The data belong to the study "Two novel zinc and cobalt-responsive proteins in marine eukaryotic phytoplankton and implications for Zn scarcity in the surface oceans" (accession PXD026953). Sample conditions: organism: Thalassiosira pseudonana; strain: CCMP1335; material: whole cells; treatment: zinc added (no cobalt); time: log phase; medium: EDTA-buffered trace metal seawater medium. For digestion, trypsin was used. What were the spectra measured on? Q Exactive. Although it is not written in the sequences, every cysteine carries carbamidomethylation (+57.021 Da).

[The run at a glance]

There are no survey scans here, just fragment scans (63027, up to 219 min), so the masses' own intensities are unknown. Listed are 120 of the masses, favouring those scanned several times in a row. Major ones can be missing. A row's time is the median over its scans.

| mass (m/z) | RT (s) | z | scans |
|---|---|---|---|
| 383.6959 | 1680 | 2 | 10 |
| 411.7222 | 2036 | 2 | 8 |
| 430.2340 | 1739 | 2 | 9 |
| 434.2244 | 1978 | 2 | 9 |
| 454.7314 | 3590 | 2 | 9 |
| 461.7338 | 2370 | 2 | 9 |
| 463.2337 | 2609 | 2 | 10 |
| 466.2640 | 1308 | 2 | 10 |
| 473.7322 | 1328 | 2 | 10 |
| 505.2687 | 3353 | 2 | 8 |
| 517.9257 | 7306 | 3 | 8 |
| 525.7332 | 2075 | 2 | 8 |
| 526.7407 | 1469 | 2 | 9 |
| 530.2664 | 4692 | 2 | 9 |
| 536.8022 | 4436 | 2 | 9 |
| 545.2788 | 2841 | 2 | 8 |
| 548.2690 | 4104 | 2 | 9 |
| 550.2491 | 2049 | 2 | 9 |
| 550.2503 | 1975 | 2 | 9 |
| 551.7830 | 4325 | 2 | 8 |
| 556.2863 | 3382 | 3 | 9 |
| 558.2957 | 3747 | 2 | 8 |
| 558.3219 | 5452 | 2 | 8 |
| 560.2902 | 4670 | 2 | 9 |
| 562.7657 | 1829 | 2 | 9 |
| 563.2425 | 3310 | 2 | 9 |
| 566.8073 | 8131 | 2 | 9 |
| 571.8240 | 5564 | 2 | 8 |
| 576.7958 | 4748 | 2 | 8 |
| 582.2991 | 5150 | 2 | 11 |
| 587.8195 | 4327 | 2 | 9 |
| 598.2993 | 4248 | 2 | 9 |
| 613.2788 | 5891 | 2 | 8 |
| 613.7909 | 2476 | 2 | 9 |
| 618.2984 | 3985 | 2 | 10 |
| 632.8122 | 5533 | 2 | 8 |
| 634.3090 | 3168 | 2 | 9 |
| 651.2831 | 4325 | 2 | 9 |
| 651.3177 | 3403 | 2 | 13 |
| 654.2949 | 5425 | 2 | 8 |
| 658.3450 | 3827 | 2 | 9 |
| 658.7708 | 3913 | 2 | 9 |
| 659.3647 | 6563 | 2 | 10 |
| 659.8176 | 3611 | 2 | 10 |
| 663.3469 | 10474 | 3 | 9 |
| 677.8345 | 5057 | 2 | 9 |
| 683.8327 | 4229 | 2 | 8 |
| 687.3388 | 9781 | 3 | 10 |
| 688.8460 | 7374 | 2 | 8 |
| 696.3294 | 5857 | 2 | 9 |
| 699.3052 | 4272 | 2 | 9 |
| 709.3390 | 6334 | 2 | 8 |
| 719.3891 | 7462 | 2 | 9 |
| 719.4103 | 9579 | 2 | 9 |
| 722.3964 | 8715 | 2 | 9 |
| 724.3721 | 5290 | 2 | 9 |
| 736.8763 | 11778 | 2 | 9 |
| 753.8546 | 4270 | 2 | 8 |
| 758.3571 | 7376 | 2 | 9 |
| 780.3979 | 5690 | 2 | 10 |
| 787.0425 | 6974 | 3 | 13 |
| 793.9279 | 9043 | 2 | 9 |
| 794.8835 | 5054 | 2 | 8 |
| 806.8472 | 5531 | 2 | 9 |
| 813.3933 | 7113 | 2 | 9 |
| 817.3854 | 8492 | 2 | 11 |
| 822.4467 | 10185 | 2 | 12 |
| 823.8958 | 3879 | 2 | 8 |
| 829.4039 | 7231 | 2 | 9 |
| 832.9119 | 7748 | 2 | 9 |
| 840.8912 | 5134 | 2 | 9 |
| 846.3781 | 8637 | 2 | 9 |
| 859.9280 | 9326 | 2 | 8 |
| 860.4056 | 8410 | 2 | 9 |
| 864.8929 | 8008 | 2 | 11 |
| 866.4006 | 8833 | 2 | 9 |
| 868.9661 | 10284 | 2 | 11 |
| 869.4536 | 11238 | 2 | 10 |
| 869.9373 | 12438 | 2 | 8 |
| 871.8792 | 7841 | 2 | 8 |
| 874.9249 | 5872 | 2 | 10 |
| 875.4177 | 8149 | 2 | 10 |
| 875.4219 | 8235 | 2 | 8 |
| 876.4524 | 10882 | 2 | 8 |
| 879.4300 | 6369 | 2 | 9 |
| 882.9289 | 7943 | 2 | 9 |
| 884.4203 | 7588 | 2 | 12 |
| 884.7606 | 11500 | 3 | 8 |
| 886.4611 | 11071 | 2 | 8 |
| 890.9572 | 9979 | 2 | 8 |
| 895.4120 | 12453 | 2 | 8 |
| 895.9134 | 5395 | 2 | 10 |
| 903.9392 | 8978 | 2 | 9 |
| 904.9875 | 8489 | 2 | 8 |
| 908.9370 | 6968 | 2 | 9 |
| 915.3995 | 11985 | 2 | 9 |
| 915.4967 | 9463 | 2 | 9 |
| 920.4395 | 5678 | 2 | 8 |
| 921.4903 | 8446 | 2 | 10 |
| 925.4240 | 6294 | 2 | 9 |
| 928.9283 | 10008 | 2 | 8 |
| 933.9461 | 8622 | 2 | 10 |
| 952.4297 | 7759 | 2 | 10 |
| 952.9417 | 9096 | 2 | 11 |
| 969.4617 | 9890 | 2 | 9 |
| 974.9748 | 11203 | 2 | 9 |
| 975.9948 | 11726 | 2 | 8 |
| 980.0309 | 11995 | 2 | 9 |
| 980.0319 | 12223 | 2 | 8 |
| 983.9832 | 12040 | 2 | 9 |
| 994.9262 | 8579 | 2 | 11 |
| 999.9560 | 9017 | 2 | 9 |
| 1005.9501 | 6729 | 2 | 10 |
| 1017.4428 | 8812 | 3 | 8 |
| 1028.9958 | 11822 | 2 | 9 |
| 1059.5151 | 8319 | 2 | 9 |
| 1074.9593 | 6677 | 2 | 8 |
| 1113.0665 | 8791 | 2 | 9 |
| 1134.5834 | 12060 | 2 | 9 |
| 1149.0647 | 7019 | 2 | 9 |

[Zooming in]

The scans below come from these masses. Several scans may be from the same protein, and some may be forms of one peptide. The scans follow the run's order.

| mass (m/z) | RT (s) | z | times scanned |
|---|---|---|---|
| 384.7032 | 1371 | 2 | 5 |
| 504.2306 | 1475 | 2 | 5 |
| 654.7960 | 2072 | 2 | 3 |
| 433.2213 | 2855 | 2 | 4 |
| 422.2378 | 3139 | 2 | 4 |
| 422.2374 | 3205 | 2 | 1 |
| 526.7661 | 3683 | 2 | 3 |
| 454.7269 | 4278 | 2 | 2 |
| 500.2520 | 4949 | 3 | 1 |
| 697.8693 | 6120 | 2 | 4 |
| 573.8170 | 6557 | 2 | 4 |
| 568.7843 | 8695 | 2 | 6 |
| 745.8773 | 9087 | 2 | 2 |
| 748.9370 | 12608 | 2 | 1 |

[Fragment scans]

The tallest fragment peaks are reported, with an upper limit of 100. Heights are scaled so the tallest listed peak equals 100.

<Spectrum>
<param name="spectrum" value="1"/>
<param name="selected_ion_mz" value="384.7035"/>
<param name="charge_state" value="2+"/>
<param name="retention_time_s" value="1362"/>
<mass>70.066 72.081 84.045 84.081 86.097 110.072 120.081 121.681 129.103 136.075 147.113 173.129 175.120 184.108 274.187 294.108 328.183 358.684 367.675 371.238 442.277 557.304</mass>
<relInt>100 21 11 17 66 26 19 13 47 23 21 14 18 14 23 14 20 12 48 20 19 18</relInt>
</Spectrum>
Possible identities:
1) NPDAPVR, probability 0.98
From: Translation elongation factor-1-alpha (THAPSDRAFT_34303, B8C3A0, Thalassiosira pseudonana)
What each peak is: 70.066 = immonium P; 72.081 = immonium V; 175.120 = y1; 184.108 = a2; 274.187 = y2; 371.238 = y3; 442.277 = y4; 557.304 = y5

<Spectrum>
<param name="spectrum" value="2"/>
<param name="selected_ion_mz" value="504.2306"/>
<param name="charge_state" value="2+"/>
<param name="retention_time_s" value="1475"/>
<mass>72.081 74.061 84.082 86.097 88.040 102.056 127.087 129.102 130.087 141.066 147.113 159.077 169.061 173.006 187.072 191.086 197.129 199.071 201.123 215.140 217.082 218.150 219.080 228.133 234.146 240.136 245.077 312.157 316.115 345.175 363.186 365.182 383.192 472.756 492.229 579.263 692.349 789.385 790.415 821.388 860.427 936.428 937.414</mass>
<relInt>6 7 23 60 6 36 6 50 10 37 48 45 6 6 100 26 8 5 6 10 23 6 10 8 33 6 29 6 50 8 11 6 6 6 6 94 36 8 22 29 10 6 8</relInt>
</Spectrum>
Possible identities:
1) ADEISEESK, probability 0.99
From: Chaperone protein dnaK (dnaK, A0T0X1, Thalassiosira pseudonana)
What each peak is: 84.082 = immonium K-NH3; 86.097 = immonium L/I; 88.040 = immonium D; 102.056 = immonium E; 129.102 = y1-H2O; 130.087 = y1-NH3; 147.113 = y1; 159.077 = a2; 169.061 = b2-H2O; 187.072 = b2; 199.071 = int. SE-H2O; 201.123 = int. IS; 217.082 = int. SE; 234.146 = y2; 245.077 = int. DE; 316.115 = b3; 345.175 = y3-H2O; 363.186 = y3; 492.229 = y4; 579.263 = y5; 692.349 = y6; 821.388 = y7; 936.428 = y8

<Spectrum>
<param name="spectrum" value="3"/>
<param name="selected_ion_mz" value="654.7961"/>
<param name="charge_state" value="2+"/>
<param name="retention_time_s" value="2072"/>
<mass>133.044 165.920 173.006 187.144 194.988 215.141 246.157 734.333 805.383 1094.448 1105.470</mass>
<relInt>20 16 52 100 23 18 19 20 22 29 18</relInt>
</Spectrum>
Possible identities:
1) TICEATQSGDAR, probability 0.90
From: Importin beta-1 subunit-like protein (THAPSDRAFT_12810, B8C0H0, Thalassiosira pseudonana)
What each peak is: 133.044 = immonium C(cam); 187.144 = a2; 215.141 = b2; 246.157 = y2; 734.333 = y7; 805.383 = y8; 1094.448 = y10

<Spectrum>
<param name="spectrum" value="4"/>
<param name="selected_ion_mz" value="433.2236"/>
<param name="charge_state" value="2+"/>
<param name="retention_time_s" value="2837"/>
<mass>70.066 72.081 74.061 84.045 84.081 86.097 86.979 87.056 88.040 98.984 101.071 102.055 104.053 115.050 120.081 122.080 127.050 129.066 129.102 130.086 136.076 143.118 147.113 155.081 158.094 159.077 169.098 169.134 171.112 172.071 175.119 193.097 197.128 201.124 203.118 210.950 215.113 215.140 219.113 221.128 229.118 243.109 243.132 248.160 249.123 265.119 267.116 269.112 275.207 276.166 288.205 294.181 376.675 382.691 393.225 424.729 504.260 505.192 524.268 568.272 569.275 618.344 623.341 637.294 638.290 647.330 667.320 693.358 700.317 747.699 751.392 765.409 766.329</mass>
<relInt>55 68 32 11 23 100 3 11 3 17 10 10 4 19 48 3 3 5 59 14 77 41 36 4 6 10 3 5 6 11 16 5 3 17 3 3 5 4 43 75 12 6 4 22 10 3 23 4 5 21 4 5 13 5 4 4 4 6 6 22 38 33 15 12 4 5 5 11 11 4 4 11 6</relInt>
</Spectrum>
Possible identities:
1) GGGAVETFK, probability 0.99
From: Mitochondrial carrier protein (THAPSDRAFT_25808, B8CG34, Thalassiosira pseudonana)
What each peak is: 72.081 = immonium V; 74.061 = immonium T; 84.045 = immonium E-H2O; 84.081 = immonium K-NH3; 87.056 = a2; 102.055 = immonium E; 115.050 = b2; 120.081 = immonium F; 129.102 = y1-H2O; 130.086 = y1-NH3; 147.113 = y1; 172.071 = b3; 215.113 = a4; 243.109 = b4; 294.181 = y2; 524.268 = y4; 623.341 = y5; 751.392 = y7

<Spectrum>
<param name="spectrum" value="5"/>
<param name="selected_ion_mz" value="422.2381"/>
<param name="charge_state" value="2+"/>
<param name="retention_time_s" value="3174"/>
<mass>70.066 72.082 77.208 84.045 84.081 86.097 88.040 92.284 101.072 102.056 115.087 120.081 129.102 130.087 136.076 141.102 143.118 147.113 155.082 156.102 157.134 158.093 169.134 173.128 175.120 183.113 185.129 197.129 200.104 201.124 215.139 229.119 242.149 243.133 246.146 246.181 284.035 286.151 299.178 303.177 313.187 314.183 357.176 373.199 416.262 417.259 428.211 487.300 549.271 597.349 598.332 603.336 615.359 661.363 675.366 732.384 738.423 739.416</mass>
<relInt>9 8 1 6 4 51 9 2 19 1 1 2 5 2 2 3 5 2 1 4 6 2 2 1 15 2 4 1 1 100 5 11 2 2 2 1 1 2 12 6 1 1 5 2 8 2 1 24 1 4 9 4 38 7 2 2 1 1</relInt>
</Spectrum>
Possible identities:
1) DIQALQR, probability 0.95
From: Chaperone protein dnaK (dnaK, A0T0X1, Thalassiosira pseudonana)
What each peak is: 84.045 = immonium Q-NH3; 86.097 = immonium L/I; 88.040 = a1; 101.072 = immonium Q; 157.134 = int. AL-CO; 158.093 = y1-NH3; 175.120 = y1; 185.129 = int. AL; 200.104 = int. QA; 201.124 = a2; 229.119 = b2; 242.149 = int. IQ; 286.151 = y2-NH3; 303.177 = y2; 313.187 = int. IQA; 357.176 = b3; 416.262 = y3; 428.211 = b4; 487.300 = y4; 598.332 = y5-NH3; 615.359 = y5

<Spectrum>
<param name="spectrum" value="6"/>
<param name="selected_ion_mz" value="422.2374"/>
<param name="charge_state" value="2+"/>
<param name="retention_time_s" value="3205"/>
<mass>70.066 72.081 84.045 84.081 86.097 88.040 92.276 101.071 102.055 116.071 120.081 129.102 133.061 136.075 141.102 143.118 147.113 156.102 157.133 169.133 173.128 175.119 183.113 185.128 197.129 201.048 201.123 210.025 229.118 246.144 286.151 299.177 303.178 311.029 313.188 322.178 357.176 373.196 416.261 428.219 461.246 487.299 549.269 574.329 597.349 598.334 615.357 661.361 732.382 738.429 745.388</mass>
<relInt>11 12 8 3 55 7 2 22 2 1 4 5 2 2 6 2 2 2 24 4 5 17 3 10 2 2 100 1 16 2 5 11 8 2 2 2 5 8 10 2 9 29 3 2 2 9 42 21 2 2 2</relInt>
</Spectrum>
Same precursor as scan 5. The peaks in common include scan 5's b2, b3, y1, y2, y3, y4 and y5.
Possible identities:
1) DIQALQR, probability 0.98
From: Chaperone protein dnaK (dnaK, A0T0X1, Thalassiosira pseudonana)
What each peak is: 84.045 = immonium Q-NH3; 86.097 = immonium L/I; 88.040 = a1; 101.071 = immonium Q; 157.133 = int. AL-CO; 175.119 = y1; 185.128 = int. AL; 201.123 = a2; 229.118 = b2; 286.151 = y2-NH3; 303.178 = y2; 313.188 = int. IQA; 357.176 = b3; 416.261 = y3; 487.299 = y4; 598.334 = y5-NH3; 615.357 = y5

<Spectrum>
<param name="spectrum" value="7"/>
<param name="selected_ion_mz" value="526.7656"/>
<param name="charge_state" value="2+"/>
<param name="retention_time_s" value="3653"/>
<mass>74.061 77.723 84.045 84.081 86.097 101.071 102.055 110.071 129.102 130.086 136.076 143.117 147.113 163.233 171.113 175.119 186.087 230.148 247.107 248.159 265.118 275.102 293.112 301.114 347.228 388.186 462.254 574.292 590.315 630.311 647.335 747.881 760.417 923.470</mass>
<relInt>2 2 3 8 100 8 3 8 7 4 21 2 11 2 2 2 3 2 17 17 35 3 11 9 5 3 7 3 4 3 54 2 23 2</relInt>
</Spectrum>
Possible identities:
1) EYLGQDVTK, probability 0.99
From: Chaperone protein dnaK (dnaK, A0T0X1, Thalassiosira pseudonana)
What each peak is: 74.061 = immonium T; 84.045 = immonium E-H2O; 84.081 = immonium K-NH3; 86.097 = immonium L/I; 101.071 = immonium Q; 102.055 = a1; 129.102 = y1-H2O; 130.086 = y1-NH3; 136.076 = immonium Y; 143.117 = int. LG-CO; 147.113 = y1; 171.113 = int. LG; 186.087 = int. GQ; 230.148 = y2-H2O; 248.159 = y2; 265.118 = a2; 275.102 = b2-H2O; 293.112 = b2; 301.114 = int. GQD; 347.228 = y3; 388.186 = b3-H2O; 462.254 = y4; 590.315 = y5; 630.311 = y6-NH3; 647.335 = y6; 760.417 = y7

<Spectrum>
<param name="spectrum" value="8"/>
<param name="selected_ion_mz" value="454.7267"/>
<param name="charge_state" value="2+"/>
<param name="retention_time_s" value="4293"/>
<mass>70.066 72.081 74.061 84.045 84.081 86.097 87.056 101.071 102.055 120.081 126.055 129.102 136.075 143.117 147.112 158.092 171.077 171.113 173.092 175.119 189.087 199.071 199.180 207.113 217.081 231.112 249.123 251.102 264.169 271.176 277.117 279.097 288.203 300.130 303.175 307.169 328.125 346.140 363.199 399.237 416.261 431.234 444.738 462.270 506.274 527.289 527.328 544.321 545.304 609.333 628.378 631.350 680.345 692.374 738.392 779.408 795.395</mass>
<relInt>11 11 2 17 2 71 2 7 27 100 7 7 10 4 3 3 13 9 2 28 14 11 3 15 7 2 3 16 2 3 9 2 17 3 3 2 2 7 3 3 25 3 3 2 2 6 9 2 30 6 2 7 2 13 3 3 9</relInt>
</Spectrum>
Possible identities:
1) ESFEQLR, probability 0.99
From: Chaperone protein dnaK (dnaK, A0T0X1, Thalassiosira pseudonana)
What each peak is: 84.045 = immonium E-H2O; 86.097 = immonium L/I; 101.071 = immonium Q; 102.055 = a1; 120.081 = immonium F; 158.092 = y1-NH3; 175.119 = y1; 189.087 = a2; 199.071 = b2-H2O; 217.081 = b2; 249.123 = int. FE-CO; 271.176 = y2-NH3; 277.117 = int. FE; 288.203 = y2; 346.140 = b3-H2O; 399.237 = y3-NH3; 416.261 = y3; 527.289 = y4-H2O; 545.304 = y4; 692.374 = y5; 779.408 = y6

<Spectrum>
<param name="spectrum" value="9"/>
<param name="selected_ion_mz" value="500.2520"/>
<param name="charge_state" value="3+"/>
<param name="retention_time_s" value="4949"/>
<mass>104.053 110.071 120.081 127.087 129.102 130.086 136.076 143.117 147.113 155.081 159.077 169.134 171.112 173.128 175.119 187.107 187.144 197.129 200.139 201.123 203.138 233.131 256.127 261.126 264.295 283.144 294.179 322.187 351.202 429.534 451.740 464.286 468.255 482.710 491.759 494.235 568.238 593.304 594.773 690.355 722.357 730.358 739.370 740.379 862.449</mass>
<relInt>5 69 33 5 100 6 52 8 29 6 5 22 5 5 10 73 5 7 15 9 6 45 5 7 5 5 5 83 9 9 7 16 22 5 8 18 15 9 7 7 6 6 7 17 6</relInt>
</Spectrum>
Possible identities: not identified

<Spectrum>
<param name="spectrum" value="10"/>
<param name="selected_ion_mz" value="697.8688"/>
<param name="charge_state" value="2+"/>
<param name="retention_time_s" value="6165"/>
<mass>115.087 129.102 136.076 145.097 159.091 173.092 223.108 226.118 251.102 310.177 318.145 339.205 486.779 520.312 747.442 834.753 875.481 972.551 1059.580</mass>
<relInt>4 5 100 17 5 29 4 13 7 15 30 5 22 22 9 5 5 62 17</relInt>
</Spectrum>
Possible identities:
1) ATYSPQLNPIYK, probability 0.99
From: Cytochrome c oxidase subunit 1 (cox1, A0A8F0WFL2, Thalassiosira pseudonana)
What each peak is: 129.102 = y1-H2O; 136.076 = immonium Y; 145.097 = a2; 173.092 = b2; 223.108 = int. YS-CO; 226.118 = int. PQ; 251.102 = int. YS; 310.177 = y2; 318.145 = b3-H2O; 339.205 = int. PQL; 486.779 = y8++; 520.312 = y4; 747.442 = y6; 972.551 = y8; 1059.580 = y9

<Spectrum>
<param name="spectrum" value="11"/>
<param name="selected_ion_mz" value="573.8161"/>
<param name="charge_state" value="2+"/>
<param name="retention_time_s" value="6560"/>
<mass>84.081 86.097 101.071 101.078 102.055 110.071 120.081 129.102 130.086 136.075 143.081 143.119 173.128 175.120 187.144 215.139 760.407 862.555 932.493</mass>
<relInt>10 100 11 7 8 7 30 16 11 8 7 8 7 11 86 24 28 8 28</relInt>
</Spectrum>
Possible identities:
1) TIATPNNFLR, probability 0.90
From: Mitochondrial carrier protein (THAPSDRAFT_25808, B8CG34, Thalassiosira pseudonana)
What each peak is: 86.097 = immonium L/I; 120.081 = immonium F; 175.120 = y1; 187.144 = a2; 215.139 = b2; 760.407 = y6; 932.493 = y8

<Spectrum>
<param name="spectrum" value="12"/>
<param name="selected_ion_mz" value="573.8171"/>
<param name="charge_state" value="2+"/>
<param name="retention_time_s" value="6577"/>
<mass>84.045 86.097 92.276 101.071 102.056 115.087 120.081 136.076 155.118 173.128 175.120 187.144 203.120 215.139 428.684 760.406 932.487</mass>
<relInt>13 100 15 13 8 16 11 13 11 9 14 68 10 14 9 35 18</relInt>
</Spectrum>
Same precursor as scan 11 and at about the same time. Recurring here: that scan's b2, y1, y6 and y8.
Possible identities:
1) TIATPNNFLR, probability 0.90
From: Mitochondrial carrier protein (THAPSDRAFT_25808, B8CG34, Thalassiosira pseudonana)
What each peak is: 86.097 = immonium L/I; 120.081 = immonium F; 175.120 = y1; 187.144 = a2; 215.139 = b2; 760.406 = y6; 932.487 = y8

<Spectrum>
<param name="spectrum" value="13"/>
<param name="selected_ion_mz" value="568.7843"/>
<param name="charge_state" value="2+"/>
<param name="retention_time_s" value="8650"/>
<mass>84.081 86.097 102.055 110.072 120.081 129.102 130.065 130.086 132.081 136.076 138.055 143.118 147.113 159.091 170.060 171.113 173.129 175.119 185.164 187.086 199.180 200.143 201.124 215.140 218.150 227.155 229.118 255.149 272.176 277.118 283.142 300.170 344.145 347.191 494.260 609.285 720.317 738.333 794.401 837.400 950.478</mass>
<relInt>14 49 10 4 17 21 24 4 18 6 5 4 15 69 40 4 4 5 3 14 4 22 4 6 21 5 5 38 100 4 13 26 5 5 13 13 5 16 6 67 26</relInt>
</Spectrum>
Possible identities:
1) WLVEDFEAK, probability 0.99
From: Chaperone protein dnaK (dnaK, A0T0X1, Thalassiosira pseudonana)
What each peak is: 84.081 = immonium K-NH3; 86.097 = immonium L/I; 102.055 = immonium E; 120.081 = immonium F; 129.102 = y1-H2O; 130.086 = y1-NH3; 147.113 = y1; 159.091 = immonium W; 201.124 = y2-NH3; 218.150 = y2; 229.118 = int. VE; 272.176 = a2; 277.118 = int. FE; 300.170 = b2; 344.145 = int. VED; 347.191 = y3; 494.260 = y4; 609.285 = y5; 720.317 = y6-H2O; 738.333 = y6; 837.400 = y7; 950.478 = y8

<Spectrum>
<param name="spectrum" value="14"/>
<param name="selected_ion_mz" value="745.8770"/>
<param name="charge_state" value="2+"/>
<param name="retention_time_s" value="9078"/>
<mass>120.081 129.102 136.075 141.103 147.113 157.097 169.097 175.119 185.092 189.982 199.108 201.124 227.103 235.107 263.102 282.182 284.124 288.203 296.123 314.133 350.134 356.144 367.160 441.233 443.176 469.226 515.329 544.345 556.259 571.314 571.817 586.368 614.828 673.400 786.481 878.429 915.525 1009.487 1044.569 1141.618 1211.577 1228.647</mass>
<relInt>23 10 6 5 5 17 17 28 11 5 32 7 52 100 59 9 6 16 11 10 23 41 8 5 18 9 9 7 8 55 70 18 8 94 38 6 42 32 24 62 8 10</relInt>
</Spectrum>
Possible identities:
1) DFSPEEISAQVIR, probability 0.70
2) DFSPEEISAQVLR, probability 0.30
From: Chaperone protein dnaK (dnaK, A0T0X1, Thalassiosira pseudonana)
What each peak is (best match): 120.081 = immonium F; 157.097 = int. SP-CO; 175.119 = y1; 185.092 = int. SP; 199.108 = int. PE-CO; 201.124 = int. IS; 227.103 = int. PE; 235.107 = a2; 263.102 = b2; 288.203 = y2; 296.123 = int. SPE-H2O; 314.133 = int. SPE; 350.134 = b3; 356.144 = int. PEE; 443.176 = int. SPEE; 469.226 = int. PEEI; 515.329 = y4; 556.259 = int. PEEIS; 571.314 = y10++; 571.817 = y10++ iso1; 586.368 = y5; 614.828 = y11++; 673.400 = y6; 786.481 = y7; 915.525 = y8; 1044.569 = y9; 1141.618 = y10; 1228.647 = y11

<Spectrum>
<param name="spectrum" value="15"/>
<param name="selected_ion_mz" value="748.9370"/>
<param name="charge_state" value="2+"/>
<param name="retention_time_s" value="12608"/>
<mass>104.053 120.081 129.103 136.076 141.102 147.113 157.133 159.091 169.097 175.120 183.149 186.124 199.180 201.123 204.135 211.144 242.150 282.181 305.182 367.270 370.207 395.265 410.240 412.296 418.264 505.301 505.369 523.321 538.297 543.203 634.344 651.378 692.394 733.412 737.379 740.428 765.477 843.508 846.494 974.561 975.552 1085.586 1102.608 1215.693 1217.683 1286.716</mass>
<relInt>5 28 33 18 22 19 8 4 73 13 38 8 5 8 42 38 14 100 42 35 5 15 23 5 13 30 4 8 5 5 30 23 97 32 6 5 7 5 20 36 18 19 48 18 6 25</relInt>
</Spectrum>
Possible identities:
1) IPAIQQLVESLTGK, probability 0.99
From: Chaperone protein dnaK (dnaK, A0T0X1, Thalassiosira pseudonana)
What each peak is: 129.103 = y1-H2O; 141.102 = int. PA-CO; 147.113 = y1; 169.097 = int. PA; 183.149 = a2; 186.124 = y2-H2O; 201.123 = int. SL; 204.135 = y2; 211.144 = b2; 242.150 = int. IQ; 282.181 = b3; 305.182 = y3; 367.270 = a4; 370.207 = int. IQQ; 395.265 = b4; 410.240 = int. PAIQ; 418.264 = y4; 505.301 = y5; 523.321 = b5; 538.297 = int. PAIQQ; 634.344 = y6; 651.378 = b6; 692.394 = y13++; 733.412 = y7; 740.428 = precursor-NH3++; 846.494 = y8; 974.561 = y9; 975.552 = b9-NH3; 1085.586 = y10-NH3; 1102.608 = y10; 1215.693 = y11; 1286.716 = y12

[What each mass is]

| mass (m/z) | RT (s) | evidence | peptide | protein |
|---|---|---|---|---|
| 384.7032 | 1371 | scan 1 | NPDAPVR | Translation elongation factor-1-alpha (B8C3A0) |
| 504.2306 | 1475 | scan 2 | ADEISEESK | dnaK |
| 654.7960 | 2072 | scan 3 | TICEATQSGDAR | Importin beta-1 subunit-like protein (B8C0H0) |
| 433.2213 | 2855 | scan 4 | GGGAVETFK | Mitochondrial carrier protein (B8CG34) |
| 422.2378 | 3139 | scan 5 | DIQALQR | dnaK |
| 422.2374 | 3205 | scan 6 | DIQALQR | dnaK |
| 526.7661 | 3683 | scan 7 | EYLGQDVTK | dnaK |
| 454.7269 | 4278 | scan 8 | ESFEQLR | dnaK |
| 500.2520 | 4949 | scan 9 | no label | - |
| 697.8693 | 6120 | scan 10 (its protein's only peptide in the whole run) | ATYSPQLNPIYK | cox1 (rests on one peptide) |
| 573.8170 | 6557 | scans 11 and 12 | TIATPNNFLR | Mitochondrial carrier protein (B8CG34) |
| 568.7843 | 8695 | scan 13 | WLVEDFEAK | dnaK |
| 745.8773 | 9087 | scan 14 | DFSPEEISAQVIR (I or L uncertain) | dnaK |
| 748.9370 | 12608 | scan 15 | IPAIQQLVESLTGK | dnaK |

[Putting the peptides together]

- Scans 2, 5, 6, 7, 8, 13, 14 and 15: 7 peptides of Chaperone protein dnaK (dnaK, A0T0X1, Thalassiosira pseudonana). These scans cover residues 77-85, 109-121, 129-137, 234-242, 250-256, 341-354 and 582-588 of its 602 residues.
- Scans 4, 11 and 12: 2 peptides of Mitochondrial carrier protein (THAPSDRAFT_25808, B8CG34, Thalassiosira pseudonana). These scans cover residues 119-137 of its 256 residues.